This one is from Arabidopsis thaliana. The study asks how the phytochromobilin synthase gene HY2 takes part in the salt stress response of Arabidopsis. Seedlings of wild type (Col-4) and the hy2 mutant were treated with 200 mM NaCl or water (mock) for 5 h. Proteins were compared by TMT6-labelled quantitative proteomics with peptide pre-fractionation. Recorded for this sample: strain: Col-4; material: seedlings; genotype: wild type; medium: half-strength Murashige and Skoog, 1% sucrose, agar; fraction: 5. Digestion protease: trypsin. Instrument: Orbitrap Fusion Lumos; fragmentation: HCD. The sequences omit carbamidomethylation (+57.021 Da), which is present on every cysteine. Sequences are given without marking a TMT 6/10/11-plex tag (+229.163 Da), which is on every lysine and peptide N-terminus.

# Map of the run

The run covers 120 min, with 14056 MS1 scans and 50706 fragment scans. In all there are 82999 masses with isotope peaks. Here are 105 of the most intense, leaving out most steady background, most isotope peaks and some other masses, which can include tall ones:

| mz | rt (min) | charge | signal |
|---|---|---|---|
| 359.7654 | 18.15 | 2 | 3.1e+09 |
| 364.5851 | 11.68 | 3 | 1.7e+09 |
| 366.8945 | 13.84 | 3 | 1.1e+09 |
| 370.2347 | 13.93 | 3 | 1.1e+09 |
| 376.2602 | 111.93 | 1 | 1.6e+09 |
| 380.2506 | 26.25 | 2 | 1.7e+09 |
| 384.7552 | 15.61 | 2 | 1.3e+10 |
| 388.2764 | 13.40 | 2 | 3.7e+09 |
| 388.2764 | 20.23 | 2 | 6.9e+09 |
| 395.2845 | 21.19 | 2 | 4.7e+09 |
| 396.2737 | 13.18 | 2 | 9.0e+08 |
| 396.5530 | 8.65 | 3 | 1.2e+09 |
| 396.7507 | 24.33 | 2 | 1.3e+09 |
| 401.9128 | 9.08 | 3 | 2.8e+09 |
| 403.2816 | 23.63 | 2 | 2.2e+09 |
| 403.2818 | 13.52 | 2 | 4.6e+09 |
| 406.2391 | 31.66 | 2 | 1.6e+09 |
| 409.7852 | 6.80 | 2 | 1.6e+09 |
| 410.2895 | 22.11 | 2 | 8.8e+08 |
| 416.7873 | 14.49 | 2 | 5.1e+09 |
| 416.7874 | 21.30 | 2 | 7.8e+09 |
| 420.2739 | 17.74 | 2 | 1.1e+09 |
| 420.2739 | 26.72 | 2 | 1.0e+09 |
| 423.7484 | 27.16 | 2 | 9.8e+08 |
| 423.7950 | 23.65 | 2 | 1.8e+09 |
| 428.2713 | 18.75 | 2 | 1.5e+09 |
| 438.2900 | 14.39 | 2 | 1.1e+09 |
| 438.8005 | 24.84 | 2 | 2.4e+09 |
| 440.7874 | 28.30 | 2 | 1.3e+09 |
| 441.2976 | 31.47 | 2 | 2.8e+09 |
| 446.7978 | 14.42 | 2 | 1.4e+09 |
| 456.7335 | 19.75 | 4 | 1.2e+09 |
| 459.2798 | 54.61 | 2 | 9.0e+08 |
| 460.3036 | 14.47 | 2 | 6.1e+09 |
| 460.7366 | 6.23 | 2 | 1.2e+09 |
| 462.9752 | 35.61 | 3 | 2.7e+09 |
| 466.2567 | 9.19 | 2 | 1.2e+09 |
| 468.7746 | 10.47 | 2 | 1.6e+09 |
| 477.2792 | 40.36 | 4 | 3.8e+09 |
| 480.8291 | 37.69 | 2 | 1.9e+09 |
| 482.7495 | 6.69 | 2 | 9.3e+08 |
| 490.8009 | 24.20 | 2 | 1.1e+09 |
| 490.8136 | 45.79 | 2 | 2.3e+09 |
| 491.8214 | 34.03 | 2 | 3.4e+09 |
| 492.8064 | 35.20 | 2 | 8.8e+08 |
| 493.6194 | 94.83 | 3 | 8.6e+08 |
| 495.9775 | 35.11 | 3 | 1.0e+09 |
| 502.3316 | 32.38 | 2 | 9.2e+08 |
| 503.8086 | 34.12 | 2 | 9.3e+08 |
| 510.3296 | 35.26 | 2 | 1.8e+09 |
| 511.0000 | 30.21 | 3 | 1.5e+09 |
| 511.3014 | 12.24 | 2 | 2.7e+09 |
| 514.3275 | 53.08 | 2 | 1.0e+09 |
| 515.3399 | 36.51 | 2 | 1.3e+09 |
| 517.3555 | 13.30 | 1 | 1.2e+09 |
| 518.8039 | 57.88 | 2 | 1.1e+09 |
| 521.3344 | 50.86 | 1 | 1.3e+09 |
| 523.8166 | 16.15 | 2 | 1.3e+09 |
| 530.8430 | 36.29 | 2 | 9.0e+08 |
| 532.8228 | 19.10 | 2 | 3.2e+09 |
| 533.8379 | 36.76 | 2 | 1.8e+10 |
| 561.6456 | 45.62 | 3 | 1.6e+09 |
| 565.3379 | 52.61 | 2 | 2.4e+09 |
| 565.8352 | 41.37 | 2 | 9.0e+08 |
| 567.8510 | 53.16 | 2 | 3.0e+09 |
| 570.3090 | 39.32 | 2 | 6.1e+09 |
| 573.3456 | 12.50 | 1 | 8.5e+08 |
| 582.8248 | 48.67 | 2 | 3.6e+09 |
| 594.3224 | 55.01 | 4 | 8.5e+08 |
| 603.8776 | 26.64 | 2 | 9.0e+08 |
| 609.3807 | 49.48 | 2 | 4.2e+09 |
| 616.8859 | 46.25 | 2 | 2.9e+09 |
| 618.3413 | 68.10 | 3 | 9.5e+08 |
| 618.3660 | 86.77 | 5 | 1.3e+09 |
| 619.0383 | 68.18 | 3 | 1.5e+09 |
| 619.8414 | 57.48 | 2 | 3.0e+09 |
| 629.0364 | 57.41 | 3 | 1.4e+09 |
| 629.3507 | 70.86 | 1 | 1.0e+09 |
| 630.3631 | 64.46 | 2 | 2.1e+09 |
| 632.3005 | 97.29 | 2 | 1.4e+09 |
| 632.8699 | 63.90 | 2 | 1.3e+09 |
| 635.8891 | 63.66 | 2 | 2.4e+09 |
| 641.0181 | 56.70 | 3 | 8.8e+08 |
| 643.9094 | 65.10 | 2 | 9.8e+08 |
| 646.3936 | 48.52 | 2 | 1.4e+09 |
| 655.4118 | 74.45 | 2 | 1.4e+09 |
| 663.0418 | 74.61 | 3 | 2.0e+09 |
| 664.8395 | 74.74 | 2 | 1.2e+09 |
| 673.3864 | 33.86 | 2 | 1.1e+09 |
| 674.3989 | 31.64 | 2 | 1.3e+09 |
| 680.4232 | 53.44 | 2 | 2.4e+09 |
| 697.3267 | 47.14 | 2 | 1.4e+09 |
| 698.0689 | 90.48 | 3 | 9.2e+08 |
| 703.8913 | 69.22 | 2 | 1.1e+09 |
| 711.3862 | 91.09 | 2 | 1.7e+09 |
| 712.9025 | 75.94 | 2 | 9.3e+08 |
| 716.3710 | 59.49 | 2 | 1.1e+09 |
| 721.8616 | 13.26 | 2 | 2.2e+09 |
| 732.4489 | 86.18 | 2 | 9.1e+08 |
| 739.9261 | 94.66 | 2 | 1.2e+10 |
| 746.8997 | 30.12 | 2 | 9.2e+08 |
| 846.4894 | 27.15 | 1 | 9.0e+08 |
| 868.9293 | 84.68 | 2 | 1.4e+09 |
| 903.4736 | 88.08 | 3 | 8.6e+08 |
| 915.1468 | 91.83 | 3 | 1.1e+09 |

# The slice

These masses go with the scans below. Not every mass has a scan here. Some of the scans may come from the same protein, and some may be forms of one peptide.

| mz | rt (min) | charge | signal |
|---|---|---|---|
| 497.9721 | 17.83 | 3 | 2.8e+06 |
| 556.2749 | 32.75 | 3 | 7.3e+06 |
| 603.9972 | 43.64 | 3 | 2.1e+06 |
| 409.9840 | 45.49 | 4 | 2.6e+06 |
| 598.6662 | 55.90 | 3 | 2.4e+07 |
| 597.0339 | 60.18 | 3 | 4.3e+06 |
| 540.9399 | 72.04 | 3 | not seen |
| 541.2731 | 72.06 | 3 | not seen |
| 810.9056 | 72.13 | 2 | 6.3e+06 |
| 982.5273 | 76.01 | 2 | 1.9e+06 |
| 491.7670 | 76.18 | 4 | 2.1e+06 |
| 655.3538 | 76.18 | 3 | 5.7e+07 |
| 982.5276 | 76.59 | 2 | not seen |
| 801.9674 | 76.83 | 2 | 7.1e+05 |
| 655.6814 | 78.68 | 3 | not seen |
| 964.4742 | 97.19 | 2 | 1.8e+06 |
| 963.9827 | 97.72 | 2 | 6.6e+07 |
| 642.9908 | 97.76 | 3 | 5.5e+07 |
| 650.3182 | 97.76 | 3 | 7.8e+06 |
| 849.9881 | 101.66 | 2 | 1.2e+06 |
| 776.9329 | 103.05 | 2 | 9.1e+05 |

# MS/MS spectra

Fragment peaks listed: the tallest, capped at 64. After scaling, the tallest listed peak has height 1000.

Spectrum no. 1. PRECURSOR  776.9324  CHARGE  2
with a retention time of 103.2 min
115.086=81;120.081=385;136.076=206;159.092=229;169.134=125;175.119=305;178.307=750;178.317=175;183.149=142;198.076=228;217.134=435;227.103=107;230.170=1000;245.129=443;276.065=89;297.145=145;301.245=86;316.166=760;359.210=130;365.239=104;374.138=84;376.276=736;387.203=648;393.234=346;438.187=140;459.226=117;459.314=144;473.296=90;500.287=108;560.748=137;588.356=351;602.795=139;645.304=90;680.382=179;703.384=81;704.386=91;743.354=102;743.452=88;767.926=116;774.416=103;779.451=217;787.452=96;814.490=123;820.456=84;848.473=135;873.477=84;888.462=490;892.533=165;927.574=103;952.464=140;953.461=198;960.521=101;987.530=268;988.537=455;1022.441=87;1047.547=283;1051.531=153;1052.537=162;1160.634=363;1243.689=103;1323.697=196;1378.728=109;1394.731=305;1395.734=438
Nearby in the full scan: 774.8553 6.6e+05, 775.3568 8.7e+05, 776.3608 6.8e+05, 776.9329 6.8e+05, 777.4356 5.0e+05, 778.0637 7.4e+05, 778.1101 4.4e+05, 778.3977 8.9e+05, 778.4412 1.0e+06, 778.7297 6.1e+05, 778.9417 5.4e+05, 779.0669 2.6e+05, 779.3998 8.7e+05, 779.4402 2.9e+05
Interpreted peaks: none made
Possible peptides: not identified

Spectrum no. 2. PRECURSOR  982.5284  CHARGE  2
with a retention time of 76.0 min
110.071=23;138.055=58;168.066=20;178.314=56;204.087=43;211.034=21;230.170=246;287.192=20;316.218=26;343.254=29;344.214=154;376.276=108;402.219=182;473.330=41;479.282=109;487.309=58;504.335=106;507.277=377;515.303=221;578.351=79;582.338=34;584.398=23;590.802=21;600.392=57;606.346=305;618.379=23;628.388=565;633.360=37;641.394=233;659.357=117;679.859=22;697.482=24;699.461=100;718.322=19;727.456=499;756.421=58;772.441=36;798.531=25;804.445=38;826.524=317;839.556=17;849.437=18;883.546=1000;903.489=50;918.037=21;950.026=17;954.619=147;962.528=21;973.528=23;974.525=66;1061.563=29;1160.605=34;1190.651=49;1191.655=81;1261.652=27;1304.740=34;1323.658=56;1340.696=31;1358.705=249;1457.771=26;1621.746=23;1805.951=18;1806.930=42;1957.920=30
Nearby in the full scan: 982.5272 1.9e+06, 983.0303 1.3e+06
Interpreted peaks:
376.276 y1 +K
504.335 y2 +Q
641.394 y3 +H
756.421 y4 +D
903.489 y5 +F
974.525 y6 +A
1160.605 y7 +W
1261.652 y8 +T
1358.705 y9 +P
679.859 y9 2+
1457.771 y10 +V
344.214 b1 +N
507.277 b2 +Y
606.346 b3 +V
804.445 b5 +PT
1061.563 b7 +WA
1323.658 b9 +FD
487.309 y2-NH3
1340.696 y9-H2O
316.218 a1
479.282 a2
578.351 a3
973.528 p-H2O 2+
718.322 PTWAFD internal
110.071 imm H
230.170 tag ion
Possible peptides: {"NYVPTWAFDHQK": "99%"}
Further peaks fit a co-eluting peptide: NSLDIPVVSPEPNVPR, charge 2, m/z 981.55; its peaks: y5 582.338, b4 659.357, b5 772.441, y11 1190.651

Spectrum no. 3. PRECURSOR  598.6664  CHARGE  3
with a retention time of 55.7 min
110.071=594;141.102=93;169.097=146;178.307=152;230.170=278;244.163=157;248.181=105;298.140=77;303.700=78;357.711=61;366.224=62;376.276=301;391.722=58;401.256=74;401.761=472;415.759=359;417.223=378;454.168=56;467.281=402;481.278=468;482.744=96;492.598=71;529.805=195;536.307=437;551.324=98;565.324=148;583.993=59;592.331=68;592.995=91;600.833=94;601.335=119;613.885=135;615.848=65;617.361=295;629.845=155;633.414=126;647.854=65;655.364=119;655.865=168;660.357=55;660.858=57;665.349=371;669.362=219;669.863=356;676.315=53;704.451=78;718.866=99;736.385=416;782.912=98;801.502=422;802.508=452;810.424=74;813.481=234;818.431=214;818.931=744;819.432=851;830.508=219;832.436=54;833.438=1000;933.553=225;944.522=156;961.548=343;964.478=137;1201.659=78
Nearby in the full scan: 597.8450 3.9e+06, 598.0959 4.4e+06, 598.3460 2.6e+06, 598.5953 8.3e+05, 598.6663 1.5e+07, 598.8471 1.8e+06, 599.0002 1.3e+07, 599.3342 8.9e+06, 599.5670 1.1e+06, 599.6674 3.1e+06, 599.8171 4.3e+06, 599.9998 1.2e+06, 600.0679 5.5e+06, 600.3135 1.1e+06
Interpreted peaks:
376.276 y1 +K
536.307 y2 +C
665.349 y3 +E
736.385 y4 +A
833.438 y5 +P
417.223 y5 2+
964.478 y6 +M
482.744 y6 2+
244.163 b2 2+ +TR
366.224 b4 2+ +FP
830.508 b5 +V
415.759 b5 2+
961.548 b6 +M
481.278 b6 2+
529.805 b7 2+ +P
565.324 b8 2+ +A
629.845 b9 2+ +E
617.361 b3-NH3
357.711 b4-NH3 2+
813.481 b5-NH3
944.522 b6-NH3
933.553 a6
592.995 p-NH3 3+
141.102 PA-CO internal
169.097 PA internal
298.140 PAE internal
230.170 tag ion
Possible peptides: {"TRFPVMPAECK": "99%"}

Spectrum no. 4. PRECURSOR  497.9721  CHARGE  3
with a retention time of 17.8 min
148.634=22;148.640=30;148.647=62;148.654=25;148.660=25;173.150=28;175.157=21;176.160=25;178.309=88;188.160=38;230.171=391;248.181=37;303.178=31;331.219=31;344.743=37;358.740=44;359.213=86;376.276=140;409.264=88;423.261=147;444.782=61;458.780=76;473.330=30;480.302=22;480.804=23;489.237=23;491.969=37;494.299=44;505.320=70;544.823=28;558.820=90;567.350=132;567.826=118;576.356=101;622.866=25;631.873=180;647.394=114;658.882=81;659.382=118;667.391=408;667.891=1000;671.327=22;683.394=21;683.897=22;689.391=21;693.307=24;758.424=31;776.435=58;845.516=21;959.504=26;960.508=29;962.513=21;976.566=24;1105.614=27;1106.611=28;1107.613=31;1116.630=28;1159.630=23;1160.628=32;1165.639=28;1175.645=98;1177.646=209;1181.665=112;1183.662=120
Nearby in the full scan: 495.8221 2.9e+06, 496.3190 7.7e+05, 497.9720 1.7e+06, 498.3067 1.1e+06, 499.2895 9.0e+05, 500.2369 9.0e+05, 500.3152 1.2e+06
Interpreted peaks:
376.276 y1 +K
505.320 y2 +E
576.356 y3 +A
647.394 y4 +A
776.435 y5 +E
567.350 y6 2+ +K
359.213 b1 +E
358.740 b2 2+ +K
845.516 b3 +E
423.261 b3 2+
458.780 b4 2+ +A
494.299 b5 2+ +A
1116.630 b6 +E
558.820 b6 2+
758.424 y5-H2O
331.219 a1
491.969 p-H2O 3+
230.171 tag ion
Possible peptides: {"EKEAAEK": "99%"}

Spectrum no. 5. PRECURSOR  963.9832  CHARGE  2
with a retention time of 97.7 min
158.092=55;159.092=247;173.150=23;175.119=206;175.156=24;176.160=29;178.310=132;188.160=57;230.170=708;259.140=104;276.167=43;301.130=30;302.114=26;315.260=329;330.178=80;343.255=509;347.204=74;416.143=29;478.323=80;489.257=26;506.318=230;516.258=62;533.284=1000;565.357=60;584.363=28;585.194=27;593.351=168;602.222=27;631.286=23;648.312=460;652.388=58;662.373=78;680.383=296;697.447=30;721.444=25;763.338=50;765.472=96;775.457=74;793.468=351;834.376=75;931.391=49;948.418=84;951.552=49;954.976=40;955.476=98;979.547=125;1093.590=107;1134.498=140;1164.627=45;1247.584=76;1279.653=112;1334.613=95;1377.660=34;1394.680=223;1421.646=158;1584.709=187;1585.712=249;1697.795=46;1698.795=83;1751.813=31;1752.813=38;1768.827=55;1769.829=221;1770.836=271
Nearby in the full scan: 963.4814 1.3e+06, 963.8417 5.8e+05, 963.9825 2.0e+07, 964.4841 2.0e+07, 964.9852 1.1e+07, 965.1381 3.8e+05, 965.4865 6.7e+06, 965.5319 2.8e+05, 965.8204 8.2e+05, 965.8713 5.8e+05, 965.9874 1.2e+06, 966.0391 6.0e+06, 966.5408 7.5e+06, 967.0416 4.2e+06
Interpreted peaks:
175.119 y1 +R
276.167 y2 +T
347.204 y3 +A
533.284 y4 +W
648.312 y5 +D
763.338 y6 +D
834.376 y7 +A
948.418 y8 +N
1134.498 y9 +W
1247.584 y10 +L
1334.613 y11 +S
1421.646 y12 +S
1584.709 y13 +Y
343.255 b1 +L
506.318 b2 +Y
593.351 b3 +S
680.383 b4 +S
793.468 b5 +L
979.547 b6 +W
1093.590 b7 +N
1164.627 b8 +A
1279.653 b9 +D
1394.680 b10 +D
158.092 y1-NH3
259.140 y2-NH3
330.178 y3-NH3
516.258 y4-NH3
631.286 y5-NH3
931.391 y8-NH3
662.373 b4-H2O
775.457 b5-H2O
1377.660 b10-NH3
315.260 a1
478.323 a2
565.357 a3
652.388 a4
765.472 a5
951.552 a6
954.976 p-H2O 2+
955.476 p-NH3 2+
301.130 WN internal
302.114 DW internal
416.143 NADD internal
159.092 imm W
230.170 tag ion
1585.712 y13 13C
Possible peptides: {"LYSSLWNADDWATR": "90%", "IYSSLWNADDWATR": "5%"}

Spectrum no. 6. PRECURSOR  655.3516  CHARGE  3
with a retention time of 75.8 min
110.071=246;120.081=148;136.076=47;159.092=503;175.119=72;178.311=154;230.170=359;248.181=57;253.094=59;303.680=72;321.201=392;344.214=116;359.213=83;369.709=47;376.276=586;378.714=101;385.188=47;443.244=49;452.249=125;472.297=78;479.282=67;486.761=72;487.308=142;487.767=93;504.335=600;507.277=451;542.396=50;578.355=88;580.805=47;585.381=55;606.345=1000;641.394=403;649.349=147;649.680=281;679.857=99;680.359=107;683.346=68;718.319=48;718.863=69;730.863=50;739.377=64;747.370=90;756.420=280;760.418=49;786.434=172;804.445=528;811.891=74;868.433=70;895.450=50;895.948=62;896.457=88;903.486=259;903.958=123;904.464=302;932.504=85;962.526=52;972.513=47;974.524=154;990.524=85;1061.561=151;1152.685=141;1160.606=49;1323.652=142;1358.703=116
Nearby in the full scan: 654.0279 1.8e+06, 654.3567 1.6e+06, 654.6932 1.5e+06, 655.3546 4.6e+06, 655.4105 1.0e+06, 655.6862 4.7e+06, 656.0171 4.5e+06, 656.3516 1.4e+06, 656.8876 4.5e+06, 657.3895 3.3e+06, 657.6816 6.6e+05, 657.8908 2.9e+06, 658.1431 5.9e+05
The same neutral mass as scan 2, at another charge and at about the same time. The peaks in common include scan 2's y2, y3, y4, y5, y6, y7, y9 and y9 2+.
Interpreted peaks:
376.276 y1 +K
504.335 y2 +Q
641.394 y3 +H
321.201 y3 2+
756.420 y4 +D
378.714 y4 2+
903.486 y5 +F
452.249 y5 2+
974.524 y6 +A
487.767 y6 2+
1160.606 y7 +W
580.805 y7 2+
1358.703 y9 +PT
679.857 y9 2+
344.214 b1 +N
507.277 b2 +Y
606.345 b3 +V
804.445 b5 +PT
990.524 b6 +W
1061.561 b7 +A
1323.652 b9 +FD
730.863 b10 2+ +H
487.308 y2-NH3
369.709 y4-H2O 2+
443.244 y5-H2O 2+
786.434 b5-H2O
972.513 b6-H2O
479.282 a2
578.355 a3
962.526 a6
649.349 p-H2O 3+
649.680 p-NH3 3+
253.094 DH internal
385.188 PTW internal
718.319 PTWAFD internal
110.071 imm H
120.081 imm F
136.076 imm Y
159.092 imm W
230.170 tag ion
680.359 y9 2+ 13C
Possible peptides: {"NYVPTWAFDHQK": "99%"}

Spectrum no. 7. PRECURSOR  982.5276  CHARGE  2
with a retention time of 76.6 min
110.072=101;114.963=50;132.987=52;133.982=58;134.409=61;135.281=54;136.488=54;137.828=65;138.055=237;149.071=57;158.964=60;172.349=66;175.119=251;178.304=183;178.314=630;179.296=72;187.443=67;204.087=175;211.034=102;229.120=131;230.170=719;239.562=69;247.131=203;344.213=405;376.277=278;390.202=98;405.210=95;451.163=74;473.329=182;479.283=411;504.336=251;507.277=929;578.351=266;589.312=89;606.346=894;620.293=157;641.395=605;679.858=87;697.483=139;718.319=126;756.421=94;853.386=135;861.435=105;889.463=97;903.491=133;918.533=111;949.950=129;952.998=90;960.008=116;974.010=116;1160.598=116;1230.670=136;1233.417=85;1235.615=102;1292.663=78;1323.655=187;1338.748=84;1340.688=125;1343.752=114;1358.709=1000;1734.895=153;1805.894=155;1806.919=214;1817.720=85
The same precursor as scan 2. Recurring here: that scan's y1, y2, y3, y4, y5, y7, y9 and y9 2+.
Interpreted peaks:
376.277 y1 +K
504.336 y2 +Q
641.395 y3 +H
756.421 y4 +D
903.491 y5 +F
1160.598 y7 +WA
1358.709 y9 +PT
679.858 y9 2+
344.213 b1 +N
507.277 b2 +Y
606.346 b3 +V
1323.655 b9
1340.688 y9-H2O
479.283 a2
578.351 a3
974.010 p-NH3 2+
718.319 PTWAFD internal
110.072 imm H
230.170 tag ion
Possible peptides: {"NYVPTWAFDHQK": "99%"}

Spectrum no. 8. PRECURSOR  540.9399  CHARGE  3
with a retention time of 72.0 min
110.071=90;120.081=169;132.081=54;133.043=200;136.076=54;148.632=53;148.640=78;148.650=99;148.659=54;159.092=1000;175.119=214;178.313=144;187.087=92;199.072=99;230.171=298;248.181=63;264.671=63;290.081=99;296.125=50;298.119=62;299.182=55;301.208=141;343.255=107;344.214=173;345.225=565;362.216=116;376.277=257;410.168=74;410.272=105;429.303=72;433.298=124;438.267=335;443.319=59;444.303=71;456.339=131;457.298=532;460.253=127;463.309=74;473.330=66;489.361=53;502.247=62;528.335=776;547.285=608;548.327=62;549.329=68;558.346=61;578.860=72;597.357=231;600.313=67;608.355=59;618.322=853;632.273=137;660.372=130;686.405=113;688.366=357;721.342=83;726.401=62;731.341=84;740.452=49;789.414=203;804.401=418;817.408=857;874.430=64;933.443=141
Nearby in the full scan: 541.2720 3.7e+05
Interpreted peaks:
175.119 y1 +R
345.225 y3 +GI
460.253 y4 +D
547.285 y5 +S
618.322 y6 +A
804.401 y7 +W
933.443 y8 +E
344.214 b1 +N
457.298 b2 +L
528.335 b3 +A
688.366 b4 +C
817.408 b5 +E
600.313 y6-H2O
429.303 a2
660.372 a4
789.414 a5
290.081 CE internal
133.043 imm C(cam)
159.092 imm W
230.171 tag ion
Possible peptides: {"NLACEWASDGIR": "99%"}

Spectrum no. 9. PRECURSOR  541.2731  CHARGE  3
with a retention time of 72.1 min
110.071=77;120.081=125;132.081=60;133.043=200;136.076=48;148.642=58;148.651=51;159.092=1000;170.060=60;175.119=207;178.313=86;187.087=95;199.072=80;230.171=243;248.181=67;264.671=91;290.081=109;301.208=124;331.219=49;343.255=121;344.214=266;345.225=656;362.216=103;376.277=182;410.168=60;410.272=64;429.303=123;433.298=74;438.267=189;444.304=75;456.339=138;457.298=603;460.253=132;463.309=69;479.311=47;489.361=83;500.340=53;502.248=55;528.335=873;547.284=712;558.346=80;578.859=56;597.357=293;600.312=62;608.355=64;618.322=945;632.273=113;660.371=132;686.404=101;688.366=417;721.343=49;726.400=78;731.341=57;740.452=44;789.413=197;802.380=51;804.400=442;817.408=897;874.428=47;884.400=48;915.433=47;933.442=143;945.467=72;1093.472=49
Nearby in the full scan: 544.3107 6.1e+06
Interpreted peaks:
175.119 y1 +R
345.225 y3 +GI
460.253 y4 +D
547.284 y5 +S
618.322 y6 +A
804.400 y7 +W
933.442 y8 +E
1093.472 y9 +C
344.214 b1 +N
457.298 b2 +L
528.335 b3 +A
688.366 b4 +C
817.408 b5 +E
600.312 y6-H2O
915.433 y8-H2O
429.303 a2
500.340 a3
660.371 a4
789.413 a5
290.081 CE internal
133.043 imm C(cam)
159.092 imm W
230.171 tag ion
Possible peptides: {"NLACEWASDGIR at M+1": "99%"}

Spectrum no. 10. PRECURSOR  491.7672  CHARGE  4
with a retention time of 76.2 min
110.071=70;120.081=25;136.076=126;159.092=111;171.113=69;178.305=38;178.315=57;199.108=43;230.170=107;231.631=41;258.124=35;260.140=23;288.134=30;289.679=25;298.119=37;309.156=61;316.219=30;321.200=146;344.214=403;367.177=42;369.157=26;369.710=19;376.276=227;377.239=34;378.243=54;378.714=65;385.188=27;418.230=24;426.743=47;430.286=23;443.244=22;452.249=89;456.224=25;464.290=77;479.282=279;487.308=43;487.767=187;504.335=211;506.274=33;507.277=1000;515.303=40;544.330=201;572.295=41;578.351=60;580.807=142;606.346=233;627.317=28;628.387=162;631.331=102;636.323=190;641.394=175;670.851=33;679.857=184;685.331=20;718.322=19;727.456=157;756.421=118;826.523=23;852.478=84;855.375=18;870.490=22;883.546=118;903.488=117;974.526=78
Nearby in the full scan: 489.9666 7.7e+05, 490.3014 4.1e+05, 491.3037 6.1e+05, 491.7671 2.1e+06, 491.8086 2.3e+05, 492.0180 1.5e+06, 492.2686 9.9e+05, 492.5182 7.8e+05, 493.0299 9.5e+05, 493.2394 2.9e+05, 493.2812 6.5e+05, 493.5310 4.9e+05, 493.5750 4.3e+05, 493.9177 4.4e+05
The same neutral mass as scan 7, in a different charge state and at about the same time. The peaks in common include scan 7's b2, b3, y1, y2, y3, y4, y5 and y9 2+.
Interpreted peaks:
376.276 y1 +K
504.335 y2 +Q
641.394 y3 +H
321.200 y3 2+
756.421 y4 +D
378.714 y4 2+
903.488 y5 +F
452.249 y5 2+
974.526 y6 +A
487.767 y6 2+
580.807 y7 2+ +W
631.331 y8 2+ +T
679.857 y9 2+ +P
344.214 b1 +N
507.277 b2 +Y
606.346 b3 +V
487.308 y2-NH3
369.710 y4-H2O 2+
443.244 y5-H2O 2+
572.295 y7-NH3 2+
670.851 y9-H2O 2+
316.219 a1
479.282 a2
578.351 a3
171.113 PT-CO internal
199.108 PT internal
258.124 WA internal
260.140 TW-CO internal
288.134 TW internal
367.177 PTW-H2O internal
385.188 PTW internal
456.224 PTWA internal
718.322 PTWAFD internal
110.071 imm H
120.081 imm F
136.076 imm Y
159.092 imm W
230.170 tag ion
Possible peptides: {"NYVPTWAFDHQK": "99%"}

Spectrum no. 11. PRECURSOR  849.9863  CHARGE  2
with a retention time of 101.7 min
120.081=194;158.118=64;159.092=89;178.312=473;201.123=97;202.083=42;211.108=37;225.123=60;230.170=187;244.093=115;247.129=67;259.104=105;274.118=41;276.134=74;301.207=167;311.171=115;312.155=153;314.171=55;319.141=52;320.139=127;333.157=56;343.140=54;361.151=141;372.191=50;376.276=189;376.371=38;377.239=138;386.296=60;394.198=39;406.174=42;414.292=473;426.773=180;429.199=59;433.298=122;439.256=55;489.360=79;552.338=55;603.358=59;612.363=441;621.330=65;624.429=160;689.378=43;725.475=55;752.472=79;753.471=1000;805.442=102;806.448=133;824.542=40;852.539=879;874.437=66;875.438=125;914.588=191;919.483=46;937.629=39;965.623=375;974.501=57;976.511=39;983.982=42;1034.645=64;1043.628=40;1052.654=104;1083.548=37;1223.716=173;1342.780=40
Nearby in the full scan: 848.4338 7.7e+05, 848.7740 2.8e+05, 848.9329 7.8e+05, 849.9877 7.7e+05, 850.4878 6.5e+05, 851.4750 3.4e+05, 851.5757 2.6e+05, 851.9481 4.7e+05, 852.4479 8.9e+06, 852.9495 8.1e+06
Interpreted peaks: none made
Possible peptides: unidentified

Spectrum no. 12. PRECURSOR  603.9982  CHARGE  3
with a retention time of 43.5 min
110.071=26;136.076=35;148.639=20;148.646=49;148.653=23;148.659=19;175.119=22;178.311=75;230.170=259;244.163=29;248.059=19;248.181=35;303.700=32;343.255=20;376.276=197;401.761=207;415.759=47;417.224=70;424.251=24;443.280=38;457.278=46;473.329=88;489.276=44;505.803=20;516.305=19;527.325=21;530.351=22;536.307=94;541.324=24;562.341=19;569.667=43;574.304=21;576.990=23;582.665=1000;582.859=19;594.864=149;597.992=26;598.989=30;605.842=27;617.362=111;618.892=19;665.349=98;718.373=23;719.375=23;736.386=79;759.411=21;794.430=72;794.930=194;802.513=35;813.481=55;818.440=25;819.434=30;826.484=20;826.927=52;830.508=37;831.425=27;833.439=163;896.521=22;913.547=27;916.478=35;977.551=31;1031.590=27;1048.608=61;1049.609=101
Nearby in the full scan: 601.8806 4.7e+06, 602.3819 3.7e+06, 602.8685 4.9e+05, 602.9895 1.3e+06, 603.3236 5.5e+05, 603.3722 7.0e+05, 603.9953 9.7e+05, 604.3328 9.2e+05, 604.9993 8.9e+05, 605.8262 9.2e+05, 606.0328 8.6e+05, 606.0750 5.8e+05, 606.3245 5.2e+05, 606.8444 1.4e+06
Against scan 3, this peptide measures about 16.00 Da heavier. The peaks in common include scan 3's b5, b5 2+, y1, y2, y3, y4, y5 and y5 2+. Moved by the same mass, divided by the ion's charge: scan 3's b6 to 977.551, b6 2+ to 489.276.
Interpreted peaks:
376.276 y1 +K
536.307 y2 +C
665.349 y3 +E
736.386 y4 +A
833.439 y5 +P
417.224 y5 2+
244.163 b2 2+ +TR
830.508 b5 +FPV
415.759 b5 2+
977.551 b6 +M(+15.99)
489.276 b6 2+
718.373 y4-H2O
916.478 y6-CH4SO
617.362 b3-NH3
813.481 b5-NH3
913.547 b6-CH4SO
802.513 a5
582.665 p-CH4SO 3+
597.992 p-H2O 3+
230.170 tag ion
Possible peptides: {"TRFPVM(+15.99)PAECK": "99%"}

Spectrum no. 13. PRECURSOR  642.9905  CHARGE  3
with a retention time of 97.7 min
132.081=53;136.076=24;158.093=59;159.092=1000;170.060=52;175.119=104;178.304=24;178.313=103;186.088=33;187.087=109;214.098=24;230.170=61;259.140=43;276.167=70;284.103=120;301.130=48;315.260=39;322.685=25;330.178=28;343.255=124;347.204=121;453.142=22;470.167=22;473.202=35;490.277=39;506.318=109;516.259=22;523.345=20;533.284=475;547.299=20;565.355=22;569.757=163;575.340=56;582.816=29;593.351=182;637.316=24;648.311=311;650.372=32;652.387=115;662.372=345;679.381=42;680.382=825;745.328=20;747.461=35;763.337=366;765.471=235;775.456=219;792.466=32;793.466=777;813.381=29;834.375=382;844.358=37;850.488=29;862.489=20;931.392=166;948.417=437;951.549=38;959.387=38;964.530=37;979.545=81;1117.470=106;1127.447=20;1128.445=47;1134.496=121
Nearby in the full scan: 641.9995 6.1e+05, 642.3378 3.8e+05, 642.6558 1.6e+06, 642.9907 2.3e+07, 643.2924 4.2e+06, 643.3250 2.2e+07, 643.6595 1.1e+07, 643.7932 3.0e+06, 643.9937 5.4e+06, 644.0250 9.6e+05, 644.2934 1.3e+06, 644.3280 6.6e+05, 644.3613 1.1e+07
The same neutral mass as scan 5, in a different charge state and at about the same time. The peaks in common include scan 5's y2, y3, y4, y5, y6, y7, y8 and y9.
Interpreted peaks:
175.119 y1 +R
276.167 y2 +T
347.204 y3 +A
533.284 y4 +W
648.311 y5 +D
763.337 y6 +D
834.375 y7 +A
948.417 y8 +N
1134.496 y9 +W
343.255 b1 +L
506.318 b2 +Y
593.351 b3 +S
680.382 b4 +S
793.466 b5 +L
979.545 b6 +W
158.093 y1-NH3
259.140 y2-NH3
330.178 y3-NH3
516.259 y4-NH3
745.328 y6-H2O
931.392 y8-NH3
1117.470 y9-NH3
575.340 b3-H2O
662.372 b4-H2O
775.456 b5-H2O
315.260 a1
565.355 a3
652.387 a4
765.471 a5
951.549 a6
637.316 p-NH3 3+
186.088 NA internal
301.130 WN internal
136.076 imm Y
159.092 imm W
230.170 tag ion
Possible peptides: {"LYSSLWNADDWATR": "90%", "IYSSLWNADDWATR": "5%"}

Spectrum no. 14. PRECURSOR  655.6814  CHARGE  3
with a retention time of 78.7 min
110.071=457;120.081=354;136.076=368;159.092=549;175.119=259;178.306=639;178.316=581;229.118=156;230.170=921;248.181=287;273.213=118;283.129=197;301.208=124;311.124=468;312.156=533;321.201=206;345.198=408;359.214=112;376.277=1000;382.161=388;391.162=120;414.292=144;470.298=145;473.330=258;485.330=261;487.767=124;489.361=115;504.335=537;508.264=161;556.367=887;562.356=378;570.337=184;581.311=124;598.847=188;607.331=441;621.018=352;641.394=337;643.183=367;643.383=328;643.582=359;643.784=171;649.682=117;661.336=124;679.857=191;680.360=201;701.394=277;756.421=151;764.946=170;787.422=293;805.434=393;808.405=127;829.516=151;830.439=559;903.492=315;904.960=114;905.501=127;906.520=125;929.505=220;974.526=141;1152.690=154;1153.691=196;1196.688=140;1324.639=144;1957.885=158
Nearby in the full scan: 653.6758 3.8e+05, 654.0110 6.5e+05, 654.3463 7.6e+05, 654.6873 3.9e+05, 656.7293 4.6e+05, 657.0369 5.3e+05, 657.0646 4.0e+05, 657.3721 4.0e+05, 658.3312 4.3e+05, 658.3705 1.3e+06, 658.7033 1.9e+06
Against scan 2, this peptide measures about 0.98 Da heavier. Recurring here: that scan's y1, y2, y3, y4, y5, y6 and y9 2+. Shifted by that mass: that scan's b1 to 345.198, b2 to 508.264, b3 to 607.331, b5 to 805.434, b9 to 1324.639.
Interpreted peaks:
376.277 y1 +K
504.335 y2 +Q
641.394 y3 +H
321.201 y3 2+
756.421 y4 +D
903.492 y5 +F
974.526 y6 +A
487.767 y6 2+
679.857 y9 2+ +PTW
345.198 b1 +N(+0.98)
508.264 b2 +Y
607.331 b3 +V
805.434 b5 +PT
1324.639 b9
787.422 b5-H2O
649.682 p-H2O 3+
110.071 imm H
120.081 imm F
136.076 imm Y
159.092 imm W
230.170 tag ion
680.360 y9 2+ 13C
Possible peptides: {"N(+0.98)YVPTWAFDHQK": "99%"}

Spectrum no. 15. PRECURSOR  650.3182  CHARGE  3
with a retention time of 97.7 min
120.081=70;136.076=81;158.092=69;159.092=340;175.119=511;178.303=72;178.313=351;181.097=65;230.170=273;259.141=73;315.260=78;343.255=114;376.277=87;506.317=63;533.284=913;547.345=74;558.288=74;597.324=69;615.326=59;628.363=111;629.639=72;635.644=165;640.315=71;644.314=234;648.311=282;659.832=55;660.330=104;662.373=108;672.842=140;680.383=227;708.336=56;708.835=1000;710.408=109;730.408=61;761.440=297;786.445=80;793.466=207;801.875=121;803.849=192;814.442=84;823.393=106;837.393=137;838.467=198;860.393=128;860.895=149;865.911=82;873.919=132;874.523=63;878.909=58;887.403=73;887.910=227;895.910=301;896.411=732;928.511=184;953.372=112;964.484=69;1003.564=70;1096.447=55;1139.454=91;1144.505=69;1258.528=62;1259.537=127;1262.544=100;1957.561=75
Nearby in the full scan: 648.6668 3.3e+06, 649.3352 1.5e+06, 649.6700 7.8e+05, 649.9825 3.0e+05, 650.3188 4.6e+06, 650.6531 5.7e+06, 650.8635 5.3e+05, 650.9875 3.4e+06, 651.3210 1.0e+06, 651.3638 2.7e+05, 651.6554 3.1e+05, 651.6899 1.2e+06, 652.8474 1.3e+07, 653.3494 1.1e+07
Compared with scan 5, this peptide measures about 21.98 Da heavier. Recurring here: scan 5's b1, b2, b4, b5, y1, y4 and y5.
Interpreted peaks:
175.119 y1 +R
533.284 y4 +WAT
648.311 y5 +D
803.849 y13 2+
343.255 b1 +L
506.317 b2 +Y
680.383 b4 +SS
793.466 b5 +L
158.092 y1-NH3
259.141 y2-NH3
953.372 y8-NH3
1139.454 y9-NH3
662.373 b4-H2O
315.260 a1
644.314 p-H2O 3+
136.076 imm Y
159.092 imm W
230.170 tag ion
Possible peptides: {"LYSSLWNADDWATR plus a sodium ion in place of a proton (+21.982 Da), site not determined": "85%", "IYSSLWNADDWATR with a sodium ion in place of a proton (+21.982 Da); the site is not settled": "5%"}

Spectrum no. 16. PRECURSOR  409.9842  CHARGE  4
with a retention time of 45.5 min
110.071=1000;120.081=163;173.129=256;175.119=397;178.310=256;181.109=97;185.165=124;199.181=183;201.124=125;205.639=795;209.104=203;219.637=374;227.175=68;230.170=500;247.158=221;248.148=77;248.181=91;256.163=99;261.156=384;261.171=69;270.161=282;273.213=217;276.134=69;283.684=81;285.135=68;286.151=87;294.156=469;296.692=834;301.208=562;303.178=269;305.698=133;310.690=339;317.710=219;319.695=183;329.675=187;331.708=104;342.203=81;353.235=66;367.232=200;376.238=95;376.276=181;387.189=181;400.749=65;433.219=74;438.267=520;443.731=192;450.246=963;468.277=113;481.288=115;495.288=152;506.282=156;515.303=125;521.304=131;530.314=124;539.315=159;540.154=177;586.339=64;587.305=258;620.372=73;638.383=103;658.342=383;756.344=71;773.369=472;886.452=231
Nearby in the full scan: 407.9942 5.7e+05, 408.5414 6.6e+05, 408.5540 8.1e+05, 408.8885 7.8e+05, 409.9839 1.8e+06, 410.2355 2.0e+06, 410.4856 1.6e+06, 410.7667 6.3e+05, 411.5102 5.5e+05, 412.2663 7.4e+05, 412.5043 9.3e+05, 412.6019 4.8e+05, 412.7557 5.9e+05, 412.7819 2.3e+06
Interpreted peaks:
175.119 y1 +R
303.178 y2 +Q
450.246 y3 +F
587.305 y4 +H
294.156 y4 2+
658.342 y5 +A
329.675 y5 2+
773.369 y6 +D
387.189 y6 2+
886.452 y7 +L
443.731 y7 2+
301.208 b1 +A
438.267 b2 +H
219.637 b2 2+
539.315 b3 +T
270.161 b3 2+
638.383 b4 +V
319.695 b4 2+
376.238 b5 2+ +L
286.151 y2-NH3
433.219 y3-NH3
756.344 y6-NH3
521.304 b3-H2O
261.156 b3-H2O 2+
620.372 b4-H2O
310.690 b4-H2O 2+
367.232 b5-H2O 2+
481.288 b7-H2O 2+
273.213 a1
173.129 TV-CO internal
181.109 AH-CO internal
199.181 LL-CO internal
201.124 TV internal
209.104 AH internal
227.175 LL internal
276.134 FQ internal
285.135 HF internal
342.203 LLD internal
110.071 imm H
120.081 imm F
230.170 tag ion
Possible peptides: {"AHTVLLDAHFQR": "99%"}

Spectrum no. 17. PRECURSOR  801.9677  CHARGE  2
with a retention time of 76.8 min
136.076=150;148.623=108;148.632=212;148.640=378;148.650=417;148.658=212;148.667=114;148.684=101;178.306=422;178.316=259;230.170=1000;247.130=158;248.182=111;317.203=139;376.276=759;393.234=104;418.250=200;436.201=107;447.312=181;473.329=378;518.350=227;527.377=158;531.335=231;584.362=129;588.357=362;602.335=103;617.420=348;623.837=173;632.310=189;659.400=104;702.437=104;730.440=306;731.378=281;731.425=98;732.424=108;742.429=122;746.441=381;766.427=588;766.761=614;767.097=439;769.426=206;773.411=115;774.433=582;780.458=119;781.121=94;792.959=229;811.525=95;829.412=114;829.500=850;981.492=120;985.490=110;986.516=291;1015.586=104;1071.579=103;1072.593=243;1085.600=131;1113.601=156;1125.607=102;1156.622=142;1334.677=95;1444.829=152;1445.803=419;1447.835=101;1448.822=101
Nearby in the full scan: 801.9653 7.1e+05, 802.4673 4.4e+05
Interpreted peaks:
376.276 y1 +K
447.312 y2 +A
518.350 y3 +A
617.420 y4 +V
829.500 y6 +PD
1015.586 y7 +W
1072.593 y8 +G
317.203 b1 +S
418.250 b2 +T
531.335 b3 +L
588.357 b4 +G
774.433 b5 +W
986.516 b7 +PD
1156.622 b9 +VA
746.441 a5
792.959 p-H2O 2+
230.170 tag ion
Possible peptides: {"STLGWPDVAAK": "99%"}

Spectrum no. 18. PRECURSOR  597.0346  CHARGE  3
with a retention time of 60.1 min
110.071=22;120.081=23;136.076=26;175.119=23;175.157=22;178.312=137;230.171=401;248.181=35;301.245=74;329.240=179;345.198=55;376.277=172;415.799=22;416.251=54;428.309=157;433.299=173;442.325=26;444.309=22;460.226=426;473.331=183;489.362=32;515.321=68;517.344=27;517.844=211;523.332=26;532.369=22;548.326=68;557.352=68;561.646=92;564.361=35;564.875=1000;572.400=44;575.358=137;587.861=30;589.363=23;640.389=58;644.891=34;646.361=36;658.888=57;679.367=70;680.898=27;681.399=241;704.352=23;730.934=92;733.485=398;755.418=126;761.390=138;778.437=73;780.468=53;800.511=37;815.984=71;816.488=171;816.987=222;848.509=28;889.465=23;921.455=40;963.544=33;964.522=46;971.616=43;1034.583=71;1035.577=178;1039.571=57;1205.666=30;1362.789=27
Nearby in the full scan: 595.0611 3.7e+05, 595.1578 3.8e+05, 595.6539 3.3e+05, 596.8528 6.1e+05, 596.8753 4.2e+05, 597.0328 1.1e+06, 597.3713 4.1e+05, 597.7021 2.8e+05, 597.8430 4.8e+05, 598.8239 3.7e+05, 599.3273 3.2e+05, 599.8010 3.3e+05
Interpreted peaks:
376.277 y1 +K
473.331 y2 +P
415.799 y3 2+ +K
444.309 y4 2+ +G
517.844 y5 2+ +F
575.358 y6 2+ +D
681.399 y8 2+ +PD
730.934 y9 2+ +V
329.240 b1 +V
428.309 b2 +V
640.389 b4 +PD
755.418 b5 +D
658.888 b8 2+ +FGK
301.245 a1
889.465 PDDFGK internal
120.081 imm F
230.171 tag ion
Possible peptides: {"VVPDDFGKPK": "99%"}

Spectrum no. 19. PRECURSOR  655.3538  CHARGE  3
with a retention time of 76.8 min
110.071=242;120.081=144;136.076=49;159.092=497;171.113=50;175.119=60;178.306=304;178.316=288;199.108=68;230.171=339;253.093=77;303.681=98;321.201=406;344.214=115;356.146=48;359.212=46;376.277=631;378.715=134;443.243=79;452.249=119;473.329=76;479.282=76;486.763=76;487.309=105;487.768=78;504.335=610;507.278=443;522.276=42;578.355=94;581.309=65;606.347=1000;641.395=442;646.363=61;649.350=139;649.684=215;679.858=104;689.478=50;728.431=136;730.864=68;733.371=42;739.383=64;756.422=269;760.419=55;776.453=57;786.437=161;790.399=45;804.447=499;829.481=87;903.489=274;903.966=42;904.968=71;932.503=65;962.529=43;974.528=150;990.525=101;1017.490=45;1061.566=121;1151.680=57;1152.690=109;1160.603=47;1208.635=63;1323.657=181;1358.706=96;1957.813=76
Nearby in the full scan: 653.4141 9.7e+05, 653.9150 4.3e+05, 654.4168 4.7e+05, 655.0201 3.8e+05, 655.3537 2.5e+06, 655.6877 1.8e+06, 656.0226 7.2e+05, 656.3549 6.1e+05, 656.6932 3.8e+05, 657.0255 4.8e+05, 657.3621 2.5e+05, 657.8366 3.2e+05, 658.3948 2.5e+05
Same neutral mass as scan 10, at another charge. The peaks in common include that scan's y3 2+, y4, y4 2+, y5, y5 2+, y6, y6 2+ and y9 2+.
Interpreted peaks:
376.277 y1 +K
504.335 y2 +Q
641.395 y3 +H
321.201 y3 2+
756.422 y4 +D
378.715 y4 2+
903.489 y5 +F
452.249 y5 2+
974.528 y6 +A
487.768 y6 2+
1160.603 y7 +W
1358.706 y9 +PT
679.858 y9 2+
344.214 b1 +N
507.278 b2 +Y
606.347 b3 +V
804.447 b5 +PT
990.525 b6 +W
1061.566 b7 +A
1208.635 b8 +F
1323.657 b9 +D
730.864 b10 2+ +H
487.309 y2-NH3
443.243 y5-H2O 2+
786.437 b5-H2O
479.282 a2
578.355 a3
776.453 a5
962.529 a6
649.350 p-H2O 3+
649.684 p-NH3 3+
171.113 PT-CO internal
199.108 PT internal
253.093 DH internal
110.071 imm H
120.081 imm F
136.076 imm Y
159.092 imm W
230.171 tag ion
Possible peptides: {"NYVPTWAFDHQK": "99%"}

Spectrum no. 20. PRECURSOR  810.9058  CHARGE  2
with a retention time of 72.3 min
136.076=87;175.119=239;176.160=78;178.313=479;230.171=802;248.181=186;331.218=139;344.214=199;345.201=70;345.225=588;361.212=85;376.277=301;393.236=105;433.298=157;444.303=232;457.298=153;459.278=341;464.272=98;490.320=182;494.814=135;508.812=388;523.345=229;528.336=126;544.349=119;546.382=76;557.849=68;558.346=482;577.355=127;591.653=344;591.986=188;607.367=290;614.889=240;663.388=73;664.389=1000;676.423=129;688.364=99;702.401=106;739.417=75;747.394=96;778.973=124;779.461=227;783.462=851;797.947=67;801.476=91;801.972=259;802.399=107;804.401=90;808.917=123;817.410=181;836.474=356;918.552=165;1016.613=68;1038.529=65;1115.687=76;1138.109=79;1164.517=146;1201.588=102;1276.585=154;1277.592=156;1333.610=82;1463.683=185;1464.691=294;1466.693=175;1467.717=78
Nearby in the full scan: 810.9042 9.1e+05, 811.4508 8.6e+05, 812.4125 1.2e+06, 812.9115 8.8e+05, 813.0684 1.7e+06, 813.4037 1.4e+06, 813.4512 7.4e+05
The same neutral mass as scan 8, at another charge and at about the same time. The peaks in common include scan 8's b1, b2, b3, b4, b5, y1, y3 and y7.
Interpreted peaks:
175.119 y1 +R
345.225 y3 +GI
804.401 y7
1164.517 y10 +ACE
1277.592 y11 +L
344.214 b1 +N
457.298 b2 +L
528.336 b3 +A
688.364 b4 +C
817.410 b5 +E
1276.585 b9
1333.610 b10 +G
802.399 p-NH3 2+
230.171 tag ion
Possible peptides: {"NLACEWASDGIR": "99%"}
Further peaks fit a co-eluting peptide: SKNEVVIYSDPTDFK, charge 3, m/z 810.46; its peaks: y1 376.277, y2 523.345, y4 739.417, y5 836.474, b5 1016.613, y7 1038.529, b6 1115.687, y8 1201.588

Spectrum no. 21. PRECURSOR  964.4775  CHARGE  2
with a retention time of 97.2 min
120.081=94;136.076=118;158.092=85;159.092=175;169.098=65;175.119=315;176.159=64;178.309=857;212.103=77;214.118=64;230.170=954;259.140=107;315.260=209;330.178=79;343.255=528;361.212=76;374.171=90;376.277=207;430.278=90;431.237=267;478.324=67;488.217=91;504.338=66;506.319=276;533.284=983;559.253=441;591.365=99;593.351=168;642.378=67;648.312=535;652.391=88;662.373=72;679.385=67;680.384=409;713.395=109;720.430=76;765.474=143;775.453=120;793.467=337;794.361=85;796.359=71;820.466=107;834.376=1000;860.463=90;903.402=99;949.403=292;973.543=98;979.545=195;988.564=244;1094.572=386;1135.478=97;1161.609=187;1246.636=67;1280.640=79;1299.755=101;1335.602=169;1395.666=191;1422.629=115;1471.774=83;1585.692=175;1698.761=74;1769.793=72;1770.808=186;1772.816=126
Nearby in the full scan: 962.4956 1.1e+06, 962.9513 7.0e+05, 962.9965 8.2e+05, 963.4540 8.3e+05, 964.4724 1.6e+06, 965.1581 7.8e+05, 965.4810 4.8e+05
Relative to scan 5, this peptide measures about 0.99 Da heavier. Recurring here: that scan's b3, b4, b5, b6, y1, y4, y5 and y7. Shifted by that mass: that scan's b7 to 1094.572, b9 to 1280.640, b10 to 1395.666, y8 to 949.403, y9 to 1135.478.
Interpreted peaks:
175.119 y1 +R
533.284 y4 +WAT
648.312 y5 +D
834.376 y7 +AD
949.403 y8 +N(+0.98)
1135.478 y9 +W
1335.602 y11 +SL
1422.629 y12 +S
1585.692 y13 +Y
343.255 b1 +L
506.319 b2 +Y
593.351 b3 +S
680.384 b4 +S
793.467 b5 +L
979.545 b6 +W
1094.572 b7 +N(+0.98)
1280.640 b9 +AD
1395.666 b10 +D
158.092 y1-NH3
259.140 y2-NH3
330.178 y3-NH3
662.373 b4-H2O
775.453 b5-H2O
315.260 a1
478.324 a2
652.391 a4
765.474 a5
136.076 imm Y
159.092 imm W
230.170 tag ion
Possible peptides: {"LYSSLWN(+0.98)ADDWATR": "90%", "IYSSLWN(+0.98)ADDWATR": "5%"}

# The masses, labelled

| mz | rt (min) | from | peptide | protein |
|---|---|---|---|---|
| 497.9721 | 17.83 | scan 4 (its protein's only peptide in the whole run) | EKEAAEK | At5g45510 (rests on one peptide) |
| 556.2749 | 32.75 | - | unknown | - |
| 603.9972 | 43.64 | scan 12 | TRFPVM(+15.99)PAECK | XTH4 |
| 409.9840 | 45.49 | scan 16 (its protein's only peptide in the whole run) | AHTVLLDAHFQR | EXO84B (rests on one peptide) |
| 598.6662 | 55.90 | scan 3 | TRFPVMPAECK | XTH4 |
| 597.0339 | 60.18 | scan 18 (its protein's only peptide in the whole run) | VVPDDFGKPK | Putative heat-shock protein (Q8LAU1) (rests on one peptide) |
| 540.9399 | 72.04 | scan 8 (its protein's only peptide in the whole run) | NLACEWASDGIR | At1g07440 (rests on one peptide) |
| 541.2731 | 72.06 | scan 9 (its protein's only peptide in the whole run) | NLACEWASDGIR at M+1 | At1g07440 (rests on one peptide) |
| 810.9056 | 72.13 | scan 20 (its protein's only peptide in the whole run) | NLACEWASDGIR | At1g07440 (rests on one peptide) |
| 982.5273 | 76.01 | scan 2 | NYVPTWAFDHQK | XTH4 |
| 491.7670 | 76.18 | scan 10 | NYVPTWAFDHQK | XTH4 |
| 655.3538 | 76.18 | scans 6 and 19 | NYVPTWAFDHQK | XTH4 |
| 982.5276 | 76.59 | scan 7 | NYVPTWAFDHQK | XTH4 |
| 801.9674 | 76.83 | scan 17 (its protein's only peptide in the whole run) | STLGWPDVAAK | EMB2247 (rests on one peptide) |
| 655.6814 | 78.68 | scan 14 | N(+0.98)YVPTWAFDHQK | XTH4 |
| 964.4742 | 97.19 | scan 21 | LYSSLWN(+0.98)ADDWATR | XTH4 (or a close relative) |
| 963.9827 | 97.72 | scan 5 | LYSSLWNADDWATR | XTH4 (or a close relative) |
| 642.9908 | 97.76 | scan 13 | LYSSLWNADDWATR | XTH4 (or a close relative) |
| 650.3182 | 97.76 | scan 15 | LYSSLWNADDWATR, carrying a sodium ion in place of a proton (+21.982 Da) at an undetermined site | XTH4 (or a close relative) |
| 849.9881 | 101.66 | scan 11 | unknown | - |
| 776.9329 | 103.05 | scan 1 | unknown | - |

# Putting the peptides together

- Scans 2, 3, 5, 6, 7, 10, 12, 13, 14, 15, 19 and 21: 3 peptides of Xyloglucan endotransglucosylase/hydrolase protein 4 (XTH4, Q39099). These scans cover residues 38-49, 193-206 and 281-291 of its 296 residues. 1 of the peptides could also come from a close relative.